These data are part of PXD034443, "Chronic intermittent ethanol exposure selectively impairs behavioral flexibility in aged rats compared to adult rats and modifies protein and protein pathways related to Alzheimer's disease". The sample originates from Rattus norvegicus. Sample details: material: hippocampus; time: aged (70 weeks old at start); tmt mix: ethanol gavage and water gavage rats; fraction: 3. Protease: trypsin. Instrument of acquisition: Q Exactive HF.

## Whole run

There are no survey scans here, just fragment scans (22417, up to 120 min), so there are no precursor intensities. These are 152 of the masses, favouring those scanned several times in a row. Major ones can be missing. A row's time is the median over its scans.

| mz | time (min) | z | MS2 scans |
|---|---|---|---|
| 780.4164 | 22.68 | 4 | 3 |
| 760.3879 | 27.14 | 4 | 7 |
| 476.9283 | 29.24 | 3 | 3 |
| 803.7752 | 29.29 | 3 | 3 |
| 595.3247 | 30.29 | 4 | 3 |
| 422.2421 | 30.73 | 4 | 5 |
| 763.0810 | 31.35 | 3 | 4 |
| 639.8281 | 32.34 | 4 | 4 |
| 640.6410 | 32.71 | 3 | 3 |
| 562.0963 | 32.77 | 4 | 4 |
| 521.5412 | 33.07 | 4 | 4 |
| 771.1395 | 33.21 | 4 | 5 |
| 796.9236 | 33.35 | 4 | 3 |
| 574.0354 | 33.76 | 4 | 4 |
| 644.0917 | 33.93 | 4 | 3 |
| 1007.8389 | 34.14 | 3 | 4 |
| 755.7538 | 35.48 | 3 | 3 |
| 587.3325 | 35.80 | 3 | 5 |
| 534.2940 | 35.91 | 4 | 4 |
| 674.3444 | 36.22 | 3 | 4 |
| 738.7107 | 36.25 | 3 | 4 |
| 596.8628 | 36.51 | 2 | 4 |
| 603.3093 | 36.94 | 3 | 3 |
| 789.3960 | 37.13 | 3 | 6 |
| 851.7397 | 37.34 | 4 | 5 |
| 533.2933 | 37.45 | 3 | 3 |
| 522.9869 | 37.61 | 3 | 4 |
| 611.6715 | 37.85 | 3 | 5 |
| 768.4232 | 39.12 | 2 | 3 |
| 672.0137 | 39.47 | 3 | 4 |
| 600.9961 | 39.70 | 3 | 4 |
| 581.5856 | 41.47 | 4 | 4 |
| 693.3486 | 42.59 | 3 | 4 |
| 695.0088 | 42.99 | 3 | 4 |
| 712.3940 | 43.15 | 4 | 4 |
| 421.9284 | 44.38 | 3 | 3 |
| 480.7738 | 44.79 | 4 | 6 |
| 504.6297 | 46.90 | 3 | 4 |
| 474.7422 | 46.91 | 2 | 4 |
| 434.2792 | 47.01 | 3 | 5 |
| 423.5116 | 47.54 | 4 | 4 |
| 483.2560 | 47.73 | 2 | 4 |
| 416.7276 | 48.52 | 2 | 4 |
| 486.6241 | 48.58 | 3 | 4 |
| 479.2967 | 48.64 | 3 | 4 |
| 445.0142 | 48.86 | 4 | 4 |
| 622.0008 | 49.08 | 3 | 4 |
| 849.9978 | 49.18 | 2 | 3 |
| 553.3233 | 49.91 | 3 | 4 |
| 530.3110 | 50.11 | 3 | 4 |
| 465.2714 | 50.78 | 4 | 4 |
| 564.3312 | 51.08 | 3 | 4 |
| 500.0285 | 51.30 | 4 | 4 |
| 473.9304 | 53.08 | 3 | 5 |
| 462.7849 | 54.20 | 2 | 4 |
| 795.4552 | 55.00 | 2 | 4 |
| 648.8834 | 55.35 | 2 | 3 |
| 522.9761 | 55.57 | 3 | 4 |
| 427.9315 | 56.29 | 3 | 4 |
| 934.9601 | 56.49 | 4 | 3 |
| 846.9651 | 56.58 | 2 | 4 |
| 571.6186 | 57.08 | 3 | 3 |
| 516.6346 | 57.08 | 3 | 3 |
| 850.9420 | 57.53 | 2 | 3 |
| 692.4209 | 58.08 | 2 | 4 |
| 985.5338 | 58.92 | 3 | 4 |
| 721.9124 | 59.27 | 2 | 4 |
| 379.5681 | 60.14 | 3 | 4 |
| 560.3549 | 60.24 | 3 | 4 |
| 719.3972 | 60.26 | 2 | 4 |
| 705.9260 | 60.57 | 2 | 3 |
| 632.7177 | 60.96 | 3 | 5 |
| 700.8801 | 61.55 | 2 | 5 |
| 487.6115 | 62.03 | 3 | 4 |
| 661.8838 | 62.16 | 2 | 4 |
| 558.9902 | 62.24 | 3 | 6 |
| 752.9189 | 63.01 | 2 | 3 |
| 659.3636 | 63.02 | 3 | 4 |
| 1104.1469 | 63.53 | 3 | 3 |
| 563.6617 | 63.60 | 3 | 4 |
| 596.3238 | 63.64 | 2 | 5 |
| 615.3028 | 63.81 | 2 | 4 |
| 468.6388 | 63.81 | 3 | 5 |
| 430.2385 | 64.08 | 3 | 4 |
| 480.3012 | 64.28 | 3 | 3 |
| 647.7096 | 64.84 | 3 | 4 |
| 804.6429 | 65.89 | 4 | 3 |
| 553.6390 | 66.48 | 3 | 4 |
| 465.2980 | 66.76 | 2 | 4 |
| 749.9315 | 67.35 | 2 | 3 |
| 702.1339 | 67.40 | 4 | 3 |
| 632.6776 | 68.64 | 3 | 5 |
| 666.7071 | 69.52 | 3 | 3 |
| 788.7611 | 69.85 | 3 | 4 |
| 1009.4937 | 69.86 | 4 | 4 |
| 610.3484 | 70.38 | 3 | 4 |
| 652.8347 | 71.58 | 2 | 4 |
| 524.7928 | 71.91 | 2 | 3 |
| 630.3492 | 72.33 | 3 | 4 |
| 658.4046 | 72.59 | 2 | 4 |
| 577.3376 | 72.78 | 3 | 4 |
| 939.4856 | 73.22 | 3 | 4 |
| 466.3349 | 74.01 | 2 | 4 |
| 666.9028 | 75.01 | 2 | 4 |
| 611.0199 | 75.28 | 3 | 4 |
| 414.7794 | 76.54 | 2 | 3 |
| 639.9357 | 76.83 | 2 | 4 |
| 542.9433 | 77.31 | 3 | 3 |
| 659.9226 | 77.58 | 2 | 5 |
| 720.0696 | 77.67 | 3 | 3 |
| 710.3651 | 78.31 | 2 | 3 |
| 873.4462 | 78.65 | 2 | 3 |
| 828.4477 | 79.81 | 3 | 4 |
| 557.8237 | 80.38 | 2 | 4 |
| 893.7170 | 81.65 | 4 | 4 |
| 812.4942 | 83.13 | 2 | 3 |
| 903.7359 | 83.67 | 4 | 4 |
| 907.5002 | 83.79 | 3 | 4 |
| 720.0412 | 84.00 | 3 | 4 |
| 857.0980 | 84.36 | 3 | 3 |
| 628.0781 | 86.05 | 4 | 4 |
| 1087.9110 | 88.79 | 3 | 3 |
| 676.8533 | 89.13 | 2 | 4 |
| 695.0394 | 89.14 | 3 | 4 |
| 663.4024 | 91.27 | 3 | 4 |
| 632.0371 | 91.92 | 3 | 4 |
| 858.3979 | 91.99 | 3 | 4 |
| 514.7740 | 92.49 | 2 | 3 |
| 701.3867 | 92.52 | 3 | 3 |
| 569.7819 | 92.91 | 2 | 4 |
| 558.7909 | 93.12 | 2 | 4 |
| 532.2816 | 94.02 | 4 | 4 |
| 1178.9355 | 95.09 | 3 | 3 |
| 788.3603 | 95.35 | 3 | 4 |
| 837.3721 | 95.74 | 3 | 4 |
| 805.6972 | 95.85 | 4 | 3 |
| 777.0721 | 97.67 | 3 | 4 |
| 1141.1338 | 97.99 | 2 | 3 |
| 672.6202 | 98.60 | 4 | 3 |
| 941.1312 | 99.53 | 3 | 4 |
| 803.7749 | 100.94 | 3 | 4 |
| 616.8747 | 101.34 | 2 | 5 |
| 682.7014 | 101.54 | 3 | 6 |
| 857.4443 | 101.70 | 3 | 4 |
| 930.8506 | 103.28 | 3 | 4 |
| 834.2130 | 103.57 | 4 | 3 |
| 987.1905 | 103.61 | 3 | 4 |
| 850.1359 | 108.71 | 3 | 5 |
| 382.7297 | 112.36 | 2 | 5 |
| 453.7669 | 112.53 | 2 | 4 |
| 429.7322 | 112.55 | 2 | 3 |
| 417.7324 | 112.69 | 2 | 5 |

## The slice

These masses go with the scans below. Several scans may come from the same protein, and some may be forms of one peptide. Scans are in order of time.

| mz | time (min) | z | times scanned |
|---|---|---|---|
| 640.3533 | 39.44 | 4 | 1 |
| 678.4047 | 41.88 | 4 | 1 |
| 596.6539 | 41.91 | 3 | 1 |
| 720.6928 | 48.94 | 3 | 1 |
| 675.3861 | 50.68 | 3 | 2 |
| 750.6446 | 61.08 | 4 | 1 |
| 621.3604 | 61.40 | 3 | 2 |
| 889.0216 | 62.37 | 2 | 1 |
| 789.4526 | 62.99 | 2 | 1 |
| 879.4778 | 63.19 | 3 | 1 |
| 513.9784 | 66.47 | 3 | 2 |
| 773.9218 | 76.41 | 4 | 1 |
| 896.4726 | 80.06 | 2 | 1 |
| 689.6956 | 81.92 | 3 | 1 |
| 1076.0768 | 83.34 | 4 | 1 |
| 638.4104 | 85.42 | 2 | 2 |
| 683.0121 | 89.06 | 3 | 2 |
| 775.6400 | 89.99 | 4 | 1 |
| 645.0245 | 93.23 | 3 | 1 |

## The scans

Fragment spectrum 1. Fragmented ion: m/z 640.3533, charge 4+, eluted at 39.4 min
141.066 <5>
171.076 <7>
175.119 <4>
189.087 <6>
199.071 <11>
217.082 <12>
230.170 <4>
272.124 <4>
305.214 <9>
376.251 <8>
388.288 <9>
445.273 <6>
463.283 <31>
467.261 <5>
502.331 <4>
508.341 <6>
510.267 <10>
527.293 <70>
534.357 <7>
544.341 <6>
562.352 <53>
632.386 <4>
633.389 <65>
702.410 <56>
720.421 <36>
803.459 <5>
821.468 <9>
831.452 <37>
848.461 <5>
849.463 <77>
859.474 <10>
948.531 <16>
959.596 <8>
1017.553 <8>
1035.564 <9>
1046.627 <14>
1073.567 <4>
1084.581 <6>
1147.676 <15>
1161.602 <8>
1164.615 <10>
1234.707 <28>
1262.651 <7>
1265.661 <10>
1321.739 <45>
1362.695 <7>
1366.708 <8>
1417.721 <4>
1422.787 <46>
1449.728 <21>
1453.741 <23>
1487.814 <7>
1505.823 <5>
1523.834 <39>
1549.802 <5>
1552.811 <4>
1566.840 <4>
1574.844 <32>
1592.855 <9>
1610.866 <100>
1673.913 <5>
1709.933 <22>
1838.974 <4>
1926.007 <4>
ID: [TMTpro]-ASVASEVSTTSSTSK[TMTpro]PPTGR - almost certain
From: Centrosomal protein 170 (Cep170, A0A0G2K315)
Interpreted peaks: 1610.866 [y13], 849.463 [b6], 527.293 [y5], 633.389 [b4], 702.410 [b5-H2O], 562.352 [b3], 1422.787 [y11], 1321.739 [y10], 1523.834 [y12], 831.452 [b6-H2O], 720.421 [b5], 463.283 [b2], 1234.707 [y9], 1709.933 [y14], 948.531 [b7], 1147.676 [y8], 1046.627 [y7], 217.082 [int(SE)], 199.071 [int(SE-H2O)], 510.267 [y5-NH3], 1592.855 [y13-H2O], 821.468 [a6], 1035.564 [b8], 305.214 [tag ion], 376.251 [b1], 959.596 [y6], 1017.553 [b8-H2O], 534.357 [a3], 171.076 [int(ST-H2O)], 445.273 [b2-H2O], 189.087 [int(ST)], 544.341 [b3-H2O], 1505.823 [y12-H2O], 1926.007 [y16], 175.119 [y1], 1838.974 [y15]

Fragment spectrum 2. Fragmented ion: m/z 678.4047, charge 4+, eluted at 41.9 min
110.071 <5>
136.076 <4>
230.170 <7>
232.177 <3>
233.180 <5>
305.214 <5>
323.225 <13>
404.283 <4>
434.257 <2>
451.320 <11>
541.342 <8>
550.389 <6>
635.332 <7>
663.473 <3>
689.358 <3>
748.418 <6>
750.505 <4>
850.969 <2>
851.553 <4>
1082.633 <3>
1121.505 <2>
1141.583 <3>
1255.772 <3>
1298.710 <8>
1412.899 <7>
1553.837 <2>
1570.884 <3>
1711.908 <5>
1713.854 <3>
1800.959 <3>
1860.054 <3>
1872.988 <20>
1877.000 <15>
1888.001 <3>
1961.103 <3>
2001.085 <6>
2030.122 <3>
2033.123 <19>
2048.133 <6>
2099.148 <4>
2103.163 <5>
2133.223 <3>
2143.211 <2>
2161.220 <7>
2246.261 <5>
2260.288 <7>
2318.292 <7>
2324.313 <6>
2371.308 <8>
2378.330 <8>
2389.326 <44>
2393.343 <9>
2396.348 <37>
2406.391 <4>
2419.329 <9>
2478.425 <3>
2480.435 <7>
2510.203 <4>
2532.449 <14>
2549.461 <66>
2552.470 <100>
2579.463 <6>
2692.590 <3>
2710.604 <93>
ID: [TMTpro]-EK[TMTpro]SETDK[TMTpro]ETSLVK[TMTpro] - highly likely
From: Centrosomal protein 170 (Cep170, A0A0G2K315)
Interpreted peaks: 2710.604 [parent], 451.320 [y1], 1298.710 [b6], 2260.288 [b12], 2161.220 [b11], 1412.899 [y7], 550.389 [y2], 2048.133 [b10], 305.214 [tag ion], 750.505 [y4], 851.553 [y5], 1860.054 [b8], 2030.122 [b10-H2O], 1961.103 [b9], 663.473 [y3], 2133.223 [a11], 1082.633 [b4], 2143.211 [b11-H2O], 434.257 [b1]

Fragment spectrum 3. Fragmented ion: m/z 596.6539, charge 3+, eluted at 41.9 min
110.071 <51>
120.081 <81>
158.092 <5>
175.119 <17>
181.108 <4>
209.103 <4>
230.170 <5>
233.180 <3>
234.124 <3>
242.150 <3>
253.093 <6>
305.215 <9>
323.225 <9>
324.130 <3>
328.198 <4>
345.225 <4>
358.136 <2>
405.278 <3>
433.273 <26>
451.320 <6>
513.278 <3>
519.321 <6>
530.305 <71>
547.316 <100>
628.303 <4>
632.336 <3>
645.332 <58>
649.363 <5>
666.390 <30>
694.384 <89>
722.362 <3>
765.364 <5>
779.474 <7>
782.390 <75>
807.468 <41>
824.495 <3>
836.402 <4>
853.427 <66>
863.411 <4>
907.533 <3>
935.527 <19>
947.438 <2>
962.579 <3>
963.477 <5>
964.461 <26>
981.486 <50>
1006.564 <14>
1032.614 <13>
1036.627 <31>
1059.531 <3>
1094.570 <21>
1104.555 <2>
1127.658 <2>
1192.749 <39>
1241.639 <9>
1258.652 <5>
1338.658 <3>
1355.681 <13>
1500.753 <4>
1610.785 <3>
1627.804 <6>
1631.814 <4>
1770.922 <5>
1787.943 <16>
ID: [TMTpro]-QNFLQAHN[Deamidated]GQGLR - almost certain
From: Tyrosine-protein phosphatase non-receptor type 23 (Ptpn23, O88902)
Interpreted peaks: 547.316 [b2], 694.384 [b3], 120.081 [immonium F], 782.390 [y7], 530.305 [y5], 853.427 [y8], 645.332 [y6], 110.071 [immonium H], 981.486 [y9], 807.468 [b4], 666.390 [a3], 433.273 [b1], 964.461 [y9-NH3], 1094.570 [y10], 935.527 [b5], 175.119 [y1], 1787.943 [parent], 1006.564 [b6], 1355.681 [y12], 1241.639 [y11], 305.215 [tag ion], 779.474 [a4], 253.093 [int(HN[Deamidated])], 519.321 [a2], 765.364 [y7-NH3], 158.092 [y1-NH3], 1258.652 [b8], 209.103 [int(AH)], 1500.753 [b11], 345.225 [y3], 181.108 [int(AH-CO)], 836.402 [y8-NH3], 328.198 [y3-NH3], 628.303 [y6-NH3], 324.130 [int(AHN[Deamidated])], 722.362 [b10^2], 907.533 [a5], 242.150 [int(LQ)], 1338.658 [y12-NH3], 513.278 [y5-NH3], 405.278 [a1], 358.136 [int(N[Deamidated]GQG)]

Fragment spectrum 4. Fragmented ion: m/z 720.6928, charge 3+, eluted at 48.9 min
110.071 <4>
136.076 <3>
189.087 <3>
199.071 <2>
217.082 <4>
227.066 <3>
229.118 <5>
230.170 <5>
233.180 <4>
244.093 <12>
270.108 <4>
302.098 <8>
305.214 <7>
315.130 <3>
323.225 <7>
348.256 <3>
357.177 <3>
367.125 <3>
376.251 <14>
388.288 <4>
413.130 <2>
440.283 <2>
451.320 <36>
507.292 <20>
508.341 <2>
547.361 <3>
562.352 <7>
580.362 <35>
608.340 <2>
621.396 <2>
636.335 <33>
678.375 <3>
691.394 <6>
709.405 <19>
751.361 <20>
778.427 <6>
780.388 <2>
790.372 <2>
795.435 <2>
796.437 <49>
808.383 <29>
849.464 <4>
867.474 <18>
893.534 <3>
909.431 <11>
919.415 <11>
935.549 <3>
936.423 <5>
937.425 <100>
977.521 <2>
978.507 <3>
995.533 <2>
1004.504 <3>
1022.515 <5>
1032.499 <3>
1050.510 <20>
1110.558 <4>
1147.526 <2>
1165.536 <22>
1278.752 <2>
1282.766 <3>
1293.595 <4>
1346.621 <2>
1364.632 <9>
ID: [TMTpro]-AMEN[Deamidated]GEIDQASEEK[TMTpro] - almost certain
From: Oxysterol-binding protein-related protein 1 (Osbpl1a, Q8K4M9)
Interpreted peaks: 937.425 [b6], 796.437 [y4], 451.320 [y1], 580.362 [y2], 636.335 [b3], 808.383 [b5], 1165.536 [b8], 1050.510 [b7], 507.292 [b2], 751.361 [b4], 709.405 [y3], 867.474 [y5], 376.251 [b1], 244.093 [int(DQ)], 909.431 [a6], 919.415 [b6-H2O], 1364.632 [b10], 302.098 [int(EN[Deamidated]G)], 562.352 [y2-H2O], 305.214 [tag ion], 778.427 [y4-H2O], 691.394 [y3-H2O], 229.118 [int(ID)], 1022.515 [a7], 849.464 [y5-H2O], 1110.558 [y7], 1293.595 [b9], 217.082 [int(SE)], 357.177 [int(IDQ)], 315.130 [int(DQA)], 1032.499 [b7-H2O], 978.507 [y6-NH3], 189.087 [int(SE-CO)], 348.256 [a1], 977.521 [y6-H2O], 608.340 [a3], 790.372 [b5-H2O], 995.533 [y6], 780.388 [a5], 1346.621 [b10-H2O], 199.071 [int(SE-H2O)], 1147.526 [b8-H2O]

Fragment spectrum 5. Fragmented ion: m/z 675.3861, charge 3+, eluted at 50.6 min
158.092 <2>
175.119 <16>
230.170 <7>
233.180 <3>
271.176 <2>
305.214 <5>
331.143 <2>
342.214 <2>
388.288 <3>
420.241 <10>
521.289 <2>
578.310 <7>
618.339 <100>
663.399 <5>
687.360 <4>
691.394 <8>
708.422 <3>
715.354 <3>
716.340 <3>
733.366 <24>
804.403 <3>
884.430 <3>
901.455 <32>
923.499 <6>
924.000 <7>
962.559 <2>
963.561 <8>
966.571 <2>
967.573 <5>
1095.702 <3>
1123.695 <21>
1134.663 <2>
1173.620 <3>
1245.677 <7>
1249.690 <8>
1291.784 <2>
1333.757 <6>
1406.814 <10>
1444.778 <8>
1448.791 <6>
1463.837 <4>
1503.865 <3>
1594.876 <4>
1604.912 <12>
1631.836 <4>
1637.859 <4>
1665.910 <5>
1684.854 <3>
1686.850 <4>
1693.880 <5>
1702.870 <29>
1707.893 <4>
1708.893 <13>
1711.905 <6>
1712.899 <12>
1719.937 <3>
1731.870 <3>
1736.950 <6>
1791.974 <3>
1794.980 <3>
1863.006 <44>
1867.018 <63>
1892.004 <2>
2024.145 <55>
ID: [TMTpro]-DTGIK[TMTpro]PAN[Deamidated]GMAAIR - almost certain
From: Solute carrier family 15 member 2 (Slc15a2, Q63424)
Interpreted peaks: 618.339 [y6], 2024.145 [parent], 901.455 [y9], 733.366 [y7], 1123.695 [b5], 175.119 [y1], 1604.912 [y13], 420.241 [b1], 1406.814 [b8], 691.394 [b4], 578.310 [b3], 1333.757 [y10], 1736.950 [b12], 305.214 [tag ion], 663.399 [a4], 1665.910 [b11], 1463.837 [b9], 1594.876 [b10], 1095.702 [a5], 1719.937 [b12-NH3], 1503.865 [y12], 884.430 [y9-NH3], 804.403 [y8], 716.340 [y7-NH3], 1291.784 [b7], 271.176 [y2-NH3], 331.143 [int(GMAA)], 158.092 [y1-NH3], 521.289 [b2], 342.214 [y3-NH3]

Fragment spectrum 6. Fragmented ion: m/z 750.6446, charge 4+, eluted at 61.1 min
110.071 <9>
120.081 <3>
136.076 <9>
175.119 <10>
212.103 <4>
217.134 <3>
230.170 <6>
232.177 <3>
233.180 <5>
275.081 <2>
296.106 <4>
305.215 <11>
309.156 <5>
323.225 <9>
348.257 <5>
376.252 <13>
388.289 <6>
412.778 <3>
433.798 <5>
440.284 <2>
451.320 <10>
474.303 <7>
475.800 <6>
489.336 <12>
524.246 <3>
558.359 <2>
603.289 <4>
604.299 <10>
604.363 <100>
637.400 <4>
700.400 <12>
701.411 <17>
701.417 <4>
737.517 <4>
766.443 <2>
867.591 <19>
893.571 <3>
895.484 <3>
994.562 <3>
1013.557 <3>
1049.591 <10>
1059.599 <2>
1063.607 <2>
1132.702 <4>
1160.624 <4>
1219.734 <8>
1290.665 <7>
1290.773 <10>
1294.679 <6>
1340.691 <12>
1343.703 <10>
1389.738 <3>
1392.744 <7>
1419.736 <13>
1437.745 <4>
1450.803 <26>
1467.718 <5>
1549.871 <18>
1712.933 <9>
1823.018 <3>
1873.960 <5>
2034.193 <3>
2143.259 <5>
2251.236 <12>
ID: [TMTpro]-ALDPPNTNC[Carbamidomethyl]YVC[Carbamidomethyl]ASK[TMTpro]PEVTVR - almost certain
From: SUMO-activating enzyme subunit 2 (Uba2, B1WC32)
Interpreted peaks: 604.363 [b3], 1450.803 [y10], 1549.871 [y11], 376.252 [b1], 489.336 [b2], 700.400 [y6], 305.215 [tag ion], 175.119 [y1], 1290.773 [y9], 136.076 [immonium Y], 1712.933 [y12], 1219.734 [y8], 474.303 [y4], 348.257 [a1], 309.156 [int(PPN)], 701.417 [b4], 1132.702 [y7], 212.103 [int(PN)], 895.484 [b6-NH3], 1013.557 [b7], 524.246 [int(PPNTN)], 275.081 [int(NC[Carbamidomethyl])]

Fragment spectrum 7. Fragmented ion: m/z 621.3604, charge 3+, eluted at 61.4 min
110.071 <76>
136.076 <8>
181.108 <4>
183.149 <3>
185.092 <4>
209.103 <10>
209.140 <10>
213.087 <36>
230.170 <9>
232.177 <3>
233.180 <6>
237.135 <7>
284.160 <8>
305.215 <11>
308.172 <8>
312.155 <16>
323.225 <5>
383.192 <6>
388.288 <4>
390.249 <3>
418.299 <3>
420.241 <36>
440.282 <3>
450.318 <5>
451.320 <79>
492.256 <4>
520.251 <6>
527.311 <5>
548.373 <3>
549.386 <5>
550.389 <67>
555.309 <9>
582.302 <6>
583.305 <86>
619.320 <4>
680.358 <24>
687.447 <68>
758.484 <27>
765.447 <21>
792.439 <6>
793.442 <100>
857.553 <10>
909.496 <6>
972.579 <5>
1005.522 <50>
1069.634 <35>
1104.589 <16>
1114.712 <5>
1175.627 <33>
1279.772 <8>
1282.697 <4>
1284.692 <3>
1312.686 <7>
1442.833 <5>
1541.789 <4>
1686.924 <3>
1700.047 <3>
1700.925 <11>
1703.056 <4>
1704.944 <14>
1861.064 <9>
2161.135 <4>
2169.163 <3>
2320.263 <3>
ID: [TMTpro]-DYPLPDVAHVK[TMTpro] - almost certain
From: Cytochrome c oxidase subunit 4 isoform 1, mitochondrial (Cox4i1, P10888)
Interpreted peaks: 793.442 [b4], 583.305 [b2], 451.320 [y1], 110.071 [immonium H], 687.447 [y3], 550.389 [y2], 1005.522 [b6], 213.087 [int(PD)], 420.241 [b1], 1069.634 [y7], 1175.627 [b8], 758.484 [y4], 680.358 [b3], 765.447 [a4], 1104.589 [b7], 312.155 [int(PDV)], 305.215 [tag ion], 209.103 [int(AH)], 209.140 [int(HV-CO)], 857.553 [y5], 555.309 [a2], 1279.772 [y9], 308.172 [int(VAH)], 136.076 [immonium Y], 237.135 [int(HV)], 1312.686 [b9], 520.251 [int(PDVAH)], 383.192 [int(PDVA)], 972.579 [y6], 1442.833 [y10], 181.108 [int(AH-CO)], 619.320 [int(PDVAHV)], 185.092 [int(PD-CO)], 1284.692 [a9]

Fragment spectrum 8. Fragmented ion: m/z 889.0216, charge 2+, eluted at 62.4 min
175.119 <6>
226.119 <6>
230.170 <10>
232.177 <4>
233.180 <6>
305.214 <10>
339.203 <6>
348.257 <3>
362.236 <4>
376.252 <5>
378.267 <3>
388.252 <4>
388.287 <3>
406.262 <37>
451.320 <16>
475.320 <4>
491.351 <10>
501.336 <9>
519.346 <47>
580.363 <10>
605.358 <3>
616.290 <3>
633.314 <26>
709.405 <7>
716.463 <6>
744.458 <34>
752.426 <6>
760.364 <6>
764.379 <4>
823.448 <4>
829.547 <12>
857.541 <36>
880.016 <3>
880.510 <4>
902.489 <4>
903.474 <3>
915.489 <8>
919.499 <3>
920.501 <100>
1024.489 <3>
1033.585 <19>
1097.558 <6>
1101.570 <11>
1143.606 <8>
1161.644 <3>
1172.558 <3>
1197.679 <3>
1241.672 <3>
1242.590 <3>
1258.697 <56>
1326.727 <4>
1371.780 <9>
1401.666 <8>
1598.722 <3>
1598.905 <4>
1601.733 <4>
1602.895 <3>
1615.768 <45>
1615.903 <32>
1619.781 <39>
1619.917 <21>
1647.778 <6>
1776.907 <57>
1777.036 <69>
ID: [TMTpro]-TLPQLPNEEK[TMTpro] - almost certain
From: Centrosomal protein 170 (Cep170, A0A0G2K315)
Interpreted peaks: 920.501 [y5], 1777.036 [parent], 1258.697 [y8], 519.346 [b2], 406.262 [b1], 857.541 [b5], 744.458 [b4], 1033.585 [y6], 451.320 [y1], 829.547 [a5], 305.214 [tag ion], 580.363 [y2], 491.351 [a2], 1371.780 [y9], 501.336 [b2-H2O], 709.405 [y3], 226.119 [int(PQ)], 339.203 [int(LPQ)], 716.463 [a4], 823.448 [y4], 880.510 [parent-NH3^2], 902.489 [y5-H2O], 1326.727 [b9], 1197.679 [b8], 378.267 [a1], 1241.672 [y8-NH3], 880.016 [parent-H2O^2], 1161.644 [y7], 903.474 [y5-NH3]

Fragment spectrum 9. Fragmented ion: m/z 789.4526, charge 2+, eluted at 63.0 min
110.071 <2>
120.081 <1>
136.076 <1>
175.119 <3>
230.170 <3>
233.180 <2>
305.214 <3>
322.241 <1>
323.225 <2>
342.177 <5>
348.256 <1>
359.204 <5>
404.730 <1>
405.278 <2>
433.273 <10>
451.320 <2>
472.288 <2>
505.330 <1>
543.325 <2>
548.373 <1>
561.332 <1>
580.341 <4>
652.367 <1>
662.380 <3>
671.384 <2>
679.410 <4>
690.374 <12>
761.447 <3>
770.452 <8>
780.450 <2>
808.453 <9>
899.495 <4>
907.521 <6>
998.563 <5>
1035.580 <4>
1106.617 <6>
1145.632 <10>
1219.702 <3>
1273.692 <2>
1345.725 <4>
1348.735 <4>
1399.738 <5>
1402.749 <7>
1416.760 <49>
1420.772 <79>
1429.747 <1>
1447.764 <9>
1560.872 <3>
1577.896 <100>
ID: [TMTpro]-QFVEVQALPSR - almost certain
From: Leucine-rich repeat LGI family, member 2 (Lgi2, B5DF14)
Interpreted peaks: 1577.896 [parent], 1145.632 [y10], 433.273 [b1], 808.453 [b4], 770.452 [y7], 1106.617 [b7], 907.521 [b5], 342.177 [y3-NH3], 359.204 [y3], 998.563 [y9], 899.495 [y8], 679.410 [b3], 1035.580 [b6], 580.341 [b2], 175.119 [y1], 305.214 [tag ion], 1219.702 [b8], 662.380 [b3-NH3], 780.450 [parent-H2O^2], 671.384 [y6], 405.278 [a1], 472.288 [y4], 543.325 [y5], 120.081 [immonium F]

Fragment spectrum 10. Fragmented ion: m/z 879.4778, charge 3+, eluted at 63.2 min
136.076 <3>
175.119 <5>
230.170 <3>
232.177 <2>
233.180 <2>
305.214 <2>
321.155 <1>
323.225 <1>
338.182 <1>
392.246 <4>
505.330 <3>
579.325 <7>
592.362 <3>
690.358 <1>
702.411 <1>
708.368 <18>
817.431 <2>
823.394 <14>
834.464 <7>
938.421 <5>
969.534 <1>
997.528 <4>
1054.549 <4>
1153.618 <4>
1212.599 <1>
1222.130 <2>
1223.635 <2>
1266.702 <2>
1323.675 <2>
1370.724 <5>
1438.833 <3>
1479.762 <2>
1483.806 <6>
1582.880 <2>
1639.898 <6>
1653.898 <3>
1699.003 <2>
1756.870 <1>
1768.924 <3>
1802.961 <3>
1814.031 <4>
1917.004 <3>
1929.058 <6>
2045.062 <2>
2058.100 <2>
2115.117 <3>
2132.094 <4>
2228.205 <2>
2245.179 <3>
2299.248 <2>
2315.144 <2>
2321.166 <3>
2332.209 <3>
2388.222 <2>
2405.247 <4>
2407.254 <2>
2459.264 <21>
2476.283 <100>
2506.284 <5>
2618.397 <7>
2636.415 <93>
ID: [TMTpro]-SLSQNYGVLK[TMTpro]N[Deamidated]DEGIAYR - almost certain
From: Peroxiredoxin-2 (rCG_51106, A6IY45)
Interpreted peaks: 2636.415 [parent], 708.368 [y6], 823.394 [y7], 579.325 [y5], 834.464 [b5], 1483.806 [y10], 1639.898 [y12], 1929.058 [b12], 175.119 [y1], 938.421 [y8], 1370.724 [y9], 1054.549 [b7], 392.246 [b1], 1814.031 [b11], 2132.094 [y16], 1153.618 [b8], 997.528 [b6], 1802.961 [y13], 505.330 [b2], 136.076 [immonium Y], 2115.117 [b14], 592.362 [b3], 1917.004 [y14], 2245.179 [y17], 305.214 [tag ion], 1699.003 [b10], 2058.100 [b13], 817.431 [b5-NH3], 2228.205 [b15], 1582.880 [y11], 2299.248 [b16], 1266.702 [b9], 2045.062 [y15], 338.182 [y2], 321.155 [y2-NH3], 969.534 [a6], 690.358 [y6-H2O], 702.411 [b4-H2O]

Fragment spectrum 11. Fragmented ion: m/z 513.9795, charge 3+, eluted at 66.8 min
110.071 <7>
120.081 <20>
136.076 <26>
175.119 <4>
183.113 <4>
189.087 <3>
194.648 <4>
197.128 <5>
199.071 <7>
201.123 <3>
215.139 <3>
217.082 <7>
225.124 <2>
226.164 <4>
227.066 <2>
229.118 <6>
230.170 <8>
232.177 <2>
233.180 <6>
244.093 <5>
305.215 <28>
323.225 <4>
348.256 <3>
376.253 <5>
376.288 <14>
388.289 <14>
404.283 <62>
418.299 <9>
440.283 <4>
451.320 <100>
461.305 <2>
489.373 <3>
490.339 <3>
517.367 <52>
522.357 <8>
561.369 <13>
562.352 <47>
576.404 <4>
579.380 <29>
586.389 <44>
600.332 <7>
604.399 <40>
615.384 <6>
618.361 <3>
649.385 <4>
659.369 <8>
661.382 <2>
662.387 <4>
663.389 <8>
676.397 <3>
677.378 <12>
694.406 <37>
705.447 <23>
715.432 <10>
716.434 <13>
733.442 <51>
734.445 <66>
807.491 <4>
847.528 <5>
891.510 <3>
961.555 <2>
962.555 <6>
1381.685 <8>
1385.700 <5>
ID: [TMTpro]-VLSELDQK[TMTpro] - almost certain
From: Tyrosine-protein phosphatase non-receptor type 23 (Ptpn23, O88902)
Interpreted peaks: 451.320 [y1], 404.283 [b1], 517.367 [b2], 733.442 [b4], 562.352 [y2-NH3], 586.389 [b3-H2O], 604.399 [b3], 694.406 [y3], 579.380 [y2], 305.215 [tag ion], 705.447 [a4], 376.288 [a1], 561.369 [y2-H2O], 677.378 [y3-NH3], 715.432 [b4-H2O], 199.071 [int(SE-H2O)], 217.082 [int(SE)], 229.118 [int(LD)], 244.093 [int(DQ)], 226.164 [y1^2], 576.404 [a3], 183.113 [int(LS-H2O)], 807.491 [y4], 201.123 [int(LS)], 676.397 [y3-H2O], 189.087 [int(SE-CO)], 489.373 [a2], 961.555 [b6]

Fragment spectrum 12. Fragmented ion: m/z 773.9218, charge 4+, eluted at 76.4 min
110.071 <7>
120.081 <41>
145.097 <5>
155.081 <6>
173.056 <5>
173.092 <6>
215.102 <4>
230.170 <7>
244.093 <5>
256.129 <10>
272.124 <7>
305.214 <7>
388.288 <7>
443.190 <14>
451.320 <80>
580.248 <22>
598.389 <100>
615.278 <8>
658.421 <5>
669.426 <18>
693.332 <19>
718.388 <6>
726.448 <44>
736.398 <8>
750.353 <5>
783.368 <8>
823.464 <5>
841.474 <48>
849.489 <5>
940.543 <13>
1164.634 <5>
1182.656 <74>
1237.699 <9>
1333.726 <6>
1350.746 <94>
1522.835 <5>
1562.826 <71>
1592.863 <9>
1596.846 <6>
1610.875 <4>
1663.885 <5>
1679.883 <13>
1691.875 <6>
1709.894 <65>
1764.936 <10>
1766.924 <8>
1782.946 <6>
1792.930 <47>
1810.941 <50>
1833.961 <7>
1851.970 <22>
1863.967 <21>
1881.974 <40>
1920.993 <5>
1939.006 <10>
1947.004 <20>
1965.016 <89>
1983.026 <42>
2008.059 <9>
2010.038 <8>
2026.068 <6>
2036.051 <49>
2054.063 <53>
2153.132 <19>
ID: [Acetyl]-ASGNAHIGK[TMTpro]PAPDFTATAVVDGAFK[TMTpro] - almost certain
From: Peroxiredoxin-2 (rCG_51106, A6IY45)
Interpreted peaks: 598.389 [y2], 1350.746 [b11], 1965.016 [b17-H2O], 451.320 [y1], 1182.656 [b9], 1562.826 [b13], 1709.894 [b14], 2054.063 [b18], 1810.941 [b15], 2036.051 [b18-H2O], 841.474 [y5], 1792.930 [b15-H2O], 726.448 [y4], 1983.026 [b17], 120.081 [immonium F], 1881.974 [b16], 580.248 [b6], 1863.967 [b16-H2O], 693.332 [b7], 2153.132 [b19], 669.426 [y3], 443.190 [b5], 940.543 [y6], 272.124 [int(VDG)], 305.214 [tag ion], 110.071 [immonium H], 1782.946 [a15], 718.388 [b19^3], 2026.068 [a18], 173.092 [a2], 1691.875 [b14-H2O], 1333.726 [b11-NH3], 823.464 [y5-H2O], 750.353 [b8], 173.056 [int(DG)], 244.093 [int(DGA)], 658.421 [int(GK[TMTpro]PA)], 215.102 [int(VD)]

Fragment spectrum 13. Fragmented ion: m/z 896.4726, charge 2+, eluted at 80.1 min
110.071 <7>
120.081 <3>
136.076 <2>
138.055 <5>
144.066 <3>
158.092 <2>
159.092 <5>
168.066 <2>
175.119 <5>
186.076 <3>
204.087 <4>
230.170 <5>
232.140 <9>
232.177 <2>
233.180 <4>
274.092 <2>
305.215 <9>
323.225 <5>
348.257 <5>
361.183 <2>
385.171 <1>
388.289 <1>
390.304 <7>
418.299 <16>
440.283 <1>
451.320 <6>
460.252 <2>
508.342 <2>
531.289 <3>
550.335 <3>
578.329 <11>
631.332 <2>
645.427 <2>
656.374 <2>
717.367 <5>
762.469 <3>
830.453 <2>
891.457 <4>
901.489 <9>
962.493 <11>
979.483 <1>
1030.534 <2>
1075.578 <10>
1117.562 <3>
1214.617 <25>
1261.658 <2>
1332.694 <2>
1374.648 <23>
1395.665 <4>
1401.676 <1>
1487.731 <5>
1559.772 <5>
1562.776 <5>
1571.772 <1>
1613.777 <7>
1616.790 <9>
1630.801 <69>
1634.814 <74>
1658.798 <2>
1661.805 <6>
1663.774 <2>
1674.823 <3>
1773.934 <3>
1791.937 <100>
ID: [TMTpro]-LC[Carbamidomethyl]PSEAIWAVEGR - almost certain
From: RING finger protein 39 (Rnf39, Q920M2)
Interpreted peaks: 1791.937 [parent], 1214.617 [y11], 1374.648 [y12], 418.299 [b1], 962.493 [b6], 578.329 [b2], 1075.578 [b7], 901.489 [y8], 305.215 [tag ion], 232.140 [y2], 390.304 [a1], 717.367 [y6], 175.119 [y1], 159.092 [immonium W], 891.457 [b5], 550.335 [a2], 531.289 [y5], 1117.562 [y10], 1030.534 [y9], 1261.658 [b8], 830.453 [y7], 1332.694 [b9], 361.183 [y3], 460.252 [y4], 158.092 [y1-NH3], 385.171 [int(PSEA)]

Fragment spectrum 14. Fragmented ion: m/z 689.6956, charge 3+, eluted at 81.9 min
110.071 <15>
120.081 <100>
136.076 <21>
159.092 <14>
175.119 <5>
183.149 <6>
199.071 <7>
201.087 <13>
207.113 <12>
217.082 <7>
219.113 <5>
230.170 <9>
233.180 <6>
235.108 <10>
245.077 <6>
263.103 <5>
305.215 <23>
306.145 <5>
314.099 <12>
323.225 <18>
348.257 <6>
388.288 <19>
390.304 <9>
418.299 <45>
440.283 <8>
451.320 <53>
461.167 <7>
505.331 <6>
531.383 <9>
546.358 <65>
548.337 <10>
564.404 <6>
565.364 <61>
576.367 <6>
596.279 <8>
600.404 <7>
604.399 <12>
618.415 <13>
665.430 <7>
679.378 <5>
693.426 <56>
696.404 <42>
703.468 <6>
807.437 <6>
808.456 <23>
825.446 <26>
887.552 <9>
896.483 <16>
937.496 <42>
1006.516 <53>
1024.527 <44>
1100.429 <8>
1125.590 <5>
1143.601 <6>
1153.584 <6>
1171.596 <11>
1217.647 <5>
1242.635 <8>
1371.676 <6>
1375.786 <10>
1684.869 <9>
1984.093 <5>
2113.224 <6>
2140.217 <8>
ID: [TMTpro]-IQFN[Deamidated]ESFAEMNK[TMTpro] - almost certain
From: Cytochrome c oxidase subunit 4 isoform 1, mitochondrial (Cox4i1, P10888)
Interpreted peaks: 120.081 [immonium F], 546.358 [b2], 565.364 [y2], 693.426 [b3], 451.320 [y1], 1006.516 [b6-H2O], 418.299 [b1], 1024.527 [b6], 696.404 [y3], 937.496 [b5], 825.446 [y4], 305.215 [tag ion], 808.456 [b4], 896.483 [y5], 201.087 [int(AE)], 207.113 [int(SF-CO)], 1171.596 [b7], 548.337 [y2-NH3], 235.108 [int(SF)], 390.304 [a1], 1242.635 [b8], 665.430 [a3], 217.082 [int(ES)], 199.071 [int(ES-H2O)], 245.077 [int(N[Deamidated]E)], 1153.584 [b7-H2O], 1143.601 [a7], 1371.676 [b9], 807.437 [y4-H2O], 679.378 [y3-NH3], 306.145 [int(SFA)], 263.103 [int(FN[Deamidated])], 219.113 [int(FA)]

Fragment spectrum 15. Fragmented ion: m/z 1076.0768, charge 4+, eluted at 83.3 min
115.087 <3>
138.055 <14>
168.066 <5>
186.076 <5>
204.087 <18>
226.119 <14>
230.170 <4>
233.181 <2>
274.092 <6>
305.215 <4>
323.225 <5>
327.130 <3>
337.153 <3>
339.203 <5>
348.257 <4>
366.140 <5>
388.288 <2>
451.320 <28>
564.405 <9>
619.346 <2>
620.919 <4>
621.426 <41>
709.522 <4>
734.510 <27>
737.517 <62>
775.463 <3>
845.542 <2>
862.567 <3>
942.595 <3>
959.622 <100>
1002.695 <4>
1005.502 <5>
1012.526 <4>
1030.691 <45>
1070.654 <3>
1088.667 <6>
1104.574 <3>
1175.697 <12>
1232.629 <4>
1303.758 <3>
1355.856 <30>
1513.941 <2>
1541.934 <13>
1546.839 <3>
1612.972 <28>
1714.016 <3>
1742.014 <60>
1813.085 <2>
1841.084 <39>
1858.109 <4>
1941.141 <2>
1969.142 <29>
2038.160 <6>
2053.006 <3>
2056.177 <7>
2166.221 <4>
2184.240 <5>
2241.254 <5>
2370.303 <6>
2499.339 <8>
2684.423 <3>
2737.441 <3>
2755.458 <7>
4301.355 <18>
ID: [TMTpro]-K[TMTpro]PPVPLDWAEVQSQGEEANADQQSEPQLGLK[TMTpro] - almost certain
From: SUMO-activating enzyme subunit 2 (Uba2, B1WC32)
Interpreted peaks: 959.622 [y6], 737.517 [b1], 1742.014 [b10], 1030.691 [b4], 621.426 [y3], 1841.084 [b11], 1355.856 [b7], 1969.142 [b12], 451.320 [y1], 1612.972 [b9], 734.510 [y4], 226.119 [int(PQ)], 1541.934 [b8], 1175.697 [y8], 564.405 [y2], 2499.339 [b17], 2755.458 [b20], 2056.177 [b13], 2370.303 [b16], 1088.667 [y7], 2038.160 [b13-H2O], 2241.254 [b15], 2184.240 [b14], 339.203 [int(PQL)], 1002.695 [a4], 2166.221 [b14-H2O], 305.215 [tag ion], 709.522 [a1], 620.919 [b6^2], 1303.758 [y9], 1714.016 [a10], 862.567 [y5], 942.595 [y6-NH3], 1070.654 [y7-H2O], 1546.839 [y11], 2737.441 [b20-H2O], 2684.423 [b19], 1513.941 [a8], 619.346 [int(PPVPLD)], 845.542 [y5-NH3], 1813.085 [a11], 1941.141 [a12]

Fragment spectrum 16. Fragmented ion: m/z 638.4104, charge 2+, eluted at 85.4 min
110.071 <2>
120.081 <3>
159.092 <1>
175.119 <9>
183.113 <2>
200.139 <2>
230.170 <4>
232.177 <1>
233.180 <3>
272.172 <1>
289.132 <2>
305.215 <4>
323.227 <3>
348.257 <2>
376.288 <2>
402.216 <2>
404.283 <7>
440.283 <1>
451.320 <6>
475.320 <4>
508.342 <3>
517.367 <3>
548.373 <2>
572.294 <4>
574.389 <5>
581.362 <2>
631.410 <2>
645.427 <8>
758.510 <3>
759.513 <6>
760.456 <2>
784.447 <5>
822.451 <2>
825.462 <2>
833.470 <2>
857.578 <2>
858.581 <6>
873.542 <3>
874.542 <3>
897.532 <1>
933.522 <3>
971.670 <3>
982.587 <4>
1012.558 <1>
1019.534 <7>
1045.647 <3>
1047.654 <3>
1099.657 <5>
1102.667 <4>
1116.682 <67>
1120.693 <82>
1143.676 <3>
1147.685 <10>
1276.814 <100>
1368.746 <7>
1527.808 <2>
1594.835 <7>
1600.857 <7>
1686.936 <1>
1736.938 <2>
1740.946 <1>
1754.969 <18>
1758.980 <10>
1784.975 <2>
ID: [TMTpro]-VIQIVLMR - highly likely
From: Protein kinase C delta type (Prkcd, P09215)
Interpreted peaks: 175.119 [y1], 645.427 [b3], 404.283 [b1], 305.215 [tag ion], 517.367 [b2], 758.510 [b4], 289.132 [y2-NH3], 376.288 [a1], 857.578 [b5], 402.216 [y3-NH3]

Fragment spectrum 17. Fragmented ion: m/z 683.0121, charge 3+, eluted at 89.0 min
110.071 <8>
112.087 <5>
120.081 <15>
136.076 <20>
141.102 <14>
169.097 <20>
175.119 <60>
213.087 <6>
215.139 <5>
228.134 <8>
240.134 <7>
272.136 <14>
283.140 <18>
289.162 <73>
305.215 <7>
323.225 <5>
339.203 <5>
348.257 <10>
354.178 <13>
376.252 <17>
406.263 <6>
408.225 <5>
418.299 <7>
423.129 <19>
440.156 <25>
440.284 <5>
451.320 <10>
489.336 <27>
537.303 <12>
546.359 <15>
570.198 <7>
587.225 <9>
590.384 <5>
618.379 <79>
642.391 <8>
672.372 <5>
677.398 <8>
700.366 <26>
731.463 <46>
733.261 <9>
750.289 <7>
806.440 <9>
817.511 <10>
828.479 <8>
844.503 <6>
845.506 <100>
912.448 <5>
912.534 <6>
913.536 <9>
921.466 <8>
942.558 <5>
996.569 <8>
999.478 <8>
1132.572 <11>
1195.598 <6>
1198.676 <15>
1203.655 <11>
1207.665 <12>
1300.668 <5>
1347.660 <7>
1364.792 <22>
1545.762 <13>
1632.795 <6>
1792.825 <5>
ID: [TMTpro]-AIELNPANAVYFC[Trioxidation]NR - highly likely
From: Small glutamine-rich tetratricopeptide repeat-containing protein alpha (Sgta, O70593)
Interpreted peaks: 845.506 [b5], 618.379 [b3], 289.162 [y2], 175.119 [y1], 731.463 [b4], 489.336 [b2], 440.156 [y3], 136.076 [immonium Y], 169.097 [int(PA)], 423.129 [y3-NH3], 283.140 [int(NPA)], 376.252 [b1], 1198.676 [b9], 120.081 [immonium F], 272.136 [y2-NH3], 141.102 [int(PA-CO)], 354.178 [int(PANA)], 817.511 [a5], 348.257 [a1], 733.261 [y5-NH3], 587.225 [y4], 228.134 [int(LN)], 828.479 [b5-NH3], 996.569 [b7-NH3], 570.198 [y4-NH3], 750.289 [y5], 305.215 [tag ion], 590.384 [a3], 112.087 [immonium R-NH3], 942.558 [b6]

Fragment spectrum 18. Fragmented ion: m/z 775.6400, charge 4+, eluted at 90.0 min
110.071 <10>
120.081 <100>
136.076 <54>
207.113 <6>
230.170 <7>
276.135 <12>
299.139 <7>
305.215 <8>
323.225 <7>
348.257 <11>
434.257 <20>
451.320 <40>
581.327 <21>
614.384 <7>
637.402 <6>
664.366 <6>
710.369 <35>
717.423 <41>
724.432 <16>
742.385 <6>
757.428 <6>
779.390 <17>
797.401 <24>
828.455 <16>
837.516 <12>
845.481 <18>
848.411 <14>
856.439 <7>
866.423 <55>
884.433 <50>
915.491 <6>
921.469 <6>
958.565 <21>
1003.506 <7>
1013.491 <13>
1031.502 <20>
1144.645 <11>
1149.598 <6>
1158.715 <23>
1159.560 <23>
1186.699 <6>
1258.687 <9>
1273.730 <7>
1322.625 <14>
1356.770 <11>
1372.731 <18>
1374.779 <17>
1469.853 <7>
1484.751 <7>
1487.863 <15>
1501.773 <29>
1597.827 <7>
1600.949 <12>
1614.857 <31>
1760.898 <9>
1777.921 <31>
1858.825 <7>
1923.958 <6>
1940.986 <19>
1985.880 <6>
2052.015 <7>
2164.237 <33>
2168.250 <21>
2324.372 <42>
ID: [TMTpro]-EFESSFQYYLENNWLQHEK[TMTpro] - almost certain
From: Small ribosomal subunit protein mS29 (Dap3, A0A0G2K264)
Interpreted peaks: 120.081 [immonium F], 866.423 [b5-H2O], 136.076 [immonium Y], 884.433 [b5], 717.423 [y3], 451.320 [y1], 710.369 [b3], 1614.857 [y10], 1777.921 [y11], 1501.773 [y9], 797.401 [b4], 1159.560 [b7], 581.327 [b2], 958.565 [y5], 1031.502 [b6], 434.257 [b1], 1940.986 [y12], 845.481 [y4], 1372.731 [y8], 779.390 [b4-H2O], 828.455 [y4-NH3], 1322.625 [b8], 1013.491 [b6-H2O], 276.135 [int(FQ)], 1144.645 [y6], 110.071 [immonium H], 1258.687 [y7], 1760.898 [y11-NH3], 305.215 [tag ion], 2052.015 [y13-NH3], 1484.751 [y9-NH3], 856.439 [a5], 1597.827 [y10-NH3], 1003.506 [a6], 1923.958 [y12-NH3], 742.385 [y9-H2O^2]

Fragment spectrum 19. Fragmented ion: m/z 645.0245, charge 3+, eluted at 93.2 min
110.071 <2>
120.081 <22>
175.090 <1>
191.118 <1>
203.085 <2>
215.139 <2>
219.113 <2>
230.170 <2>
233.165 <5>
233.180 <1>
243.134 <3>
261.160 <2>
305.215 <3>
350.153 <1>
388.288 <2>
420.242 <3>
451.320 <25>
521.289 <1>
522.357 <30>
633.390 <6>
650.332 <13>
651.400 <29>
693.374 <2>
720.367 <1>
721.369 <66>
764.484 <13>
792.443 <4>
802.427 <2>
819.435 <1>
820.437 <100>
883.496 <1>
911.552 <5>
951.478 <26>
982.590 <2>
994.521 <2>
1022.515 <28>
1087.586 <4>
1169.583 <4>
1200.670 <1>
ID: [TMTpro]-DTEAVMAFLEAK[TMTpro] - almost certain
From: Centrosomal protein 170 (Cep170, A0A0G2K315)
Interpreted peaks: 820.437 [b5], 721.369 [b4], 522.357 [y2], 651.400 [y3], 1022.515 [b7], 951.478 [b6], 451.320 [y1], 120.081 [immonium F], 650.332 [b3], 764.484 [y4], 633.390 [y3-H2O], 911.552 [y5], 233.165 [int(FL-CO)], 792.443 [a5], 1169.583 [b8], 243.134 [int(LE)], 305.215 [tag ion], 420.242 [b1], 802.427 [b5-H2O], 261.160 [int(FL)], 693.374 [a4], 982.590 [y6], 203.085 [int(MA)], 994.521 [a7], 215.139 [int(LE-CO)], 219.113 [int(AF)], 191.118 [int(AF-CO)], 350.153 [int(MAF)], 175.090 [int(MA-CO)], 521.289 [b2]

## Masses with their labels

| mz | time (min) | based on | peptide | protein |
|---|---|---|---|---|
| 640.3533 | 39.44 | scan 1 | [TMTpro]-ASVASEVSTTSSTSK[TMTpro]PPTGR | Cep170 |
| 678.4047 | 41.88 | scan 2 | [TMTpro]-EK[TMTpro]SETDK[TMTpro]ETSLVK[TMTpro] | Cep170 |
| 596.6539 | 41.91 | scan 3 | [TMTpro]-QNFLQAHN[Deamidated]GQGLR | Ptpn23 |
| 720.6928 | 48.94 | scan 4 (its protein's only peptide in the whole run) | [TMTpro]-AMEN[Deamidated]GEIDQASEEK[TMTpro] | Osbpl1a (rests on one peptide) |
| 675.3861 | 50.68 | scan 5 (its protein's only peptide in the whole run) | [TMTpro]-DTGIK[TMTpro]PAN[Deamidated]GMAAIR | Slc15a2 (rests on one peptide) |
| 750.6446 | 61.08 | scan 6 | [TMTpro]-ALDPPNTNC[Carbamidomethyl]YVC[Carbamidomethyl]ASK[TMTpro]PEVTVR | Uba2 |
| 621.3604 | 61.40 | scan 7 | [TMTpro]-DYPLPDVAHVK[TMTpro] | Cox4i1 |
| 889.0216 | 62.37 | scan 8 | [TMTpro]-TLPQLPNEEK[TMTpro] | Cep170 |
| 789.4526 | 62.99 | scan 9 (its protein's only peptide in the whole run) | [TMTpro]-QFVEVQALPSR | Lgi2 (rests on one peptide) |
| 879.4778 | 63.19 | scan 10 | [TMTpro]-SLSQNYGVLK[TMTpro]N[Deamidated]DEGIAYR | Peroxiredoxin-2 (A6IY45) |
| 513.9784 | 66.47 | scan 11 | [TMTpro]-VLSELDQK[TMTpro] | Ptpn23 |
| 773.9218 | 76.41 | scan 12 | [Acetyl]-ASGNAHIGK[TMTpro]PAPDFTATAVVDGAFK[TMTpro] | Peroxiredoxin-2 (A6IY45) |
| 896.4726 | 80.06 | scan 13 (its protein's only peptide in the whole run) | [TMTpro]-LC[Carbamidomethyl]PSEAIWAVEGR | Rnf39 (rests on one peptide) |
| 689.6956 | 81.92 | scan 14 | [TMTpro]-IQFN[Deamidated]ESFAEMNK[TMTpro] | Cox4i1 |
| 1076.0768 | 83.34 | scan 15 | [TMTpro]-K[TMTpro]PPVPLDWAEVQSQGEEANADQQSEPQLGLK[TMTpro] | Uba2 |
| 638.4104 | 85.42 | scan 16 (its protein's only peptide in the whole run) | [TMTpro]-VIQIVLMR | Prkcd (rests on one peptide) |
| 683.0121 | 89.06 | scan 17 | [TMTpro]-AIELNPANAVYFC[Trioxidation]NR | Sgta |
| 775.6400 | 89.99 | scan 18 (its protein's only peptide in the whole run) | [TMTpro]-EFESSFQYYLENNWLQHEK[TMTpro] | Dap3 (rests on one peptide) |
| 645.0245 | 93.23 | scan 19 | [TMTpro]-DTEAVMAFLEAK[TMTpro] | Cep170 |

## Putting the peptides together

- Scans 1, 2, 8 and 19: 4 peptides of Centrosomal protein 170 (Cep170, A0A0G2K315). These scans cover residues 701-710, 784-796, 949-960 and 1174-1193 of its 1650 residues.
- Scans 3 and 11: 2 peptides of Tyrosine-protein phosphatase non-receptor type 23 (Ptpn23, O88902). These scans cover residues 470-477 and 1466-1478 of its 1499 residues.
- Scans 6 and 15: 2 peptides of SUMO-activating enzyme subunit 2 (Uba2, B1WC32). These scans cover residues 277-307 and 432-452 of its 639 residues.
- Scans 7 and 14: 2 peptides of Cytochrome c oxidase subunit 4 isoform 1, mitochondrial (Cox4i1, P10888). These scans cover residues 43-53 and 84-95 of its 169 residues.
- Scans 10 and 12: 2 peptides of Peroxiredoxin-2 (rCG_51106, A6IY45). These scans cover residues 2-26 and 110-127 of its 181 residues.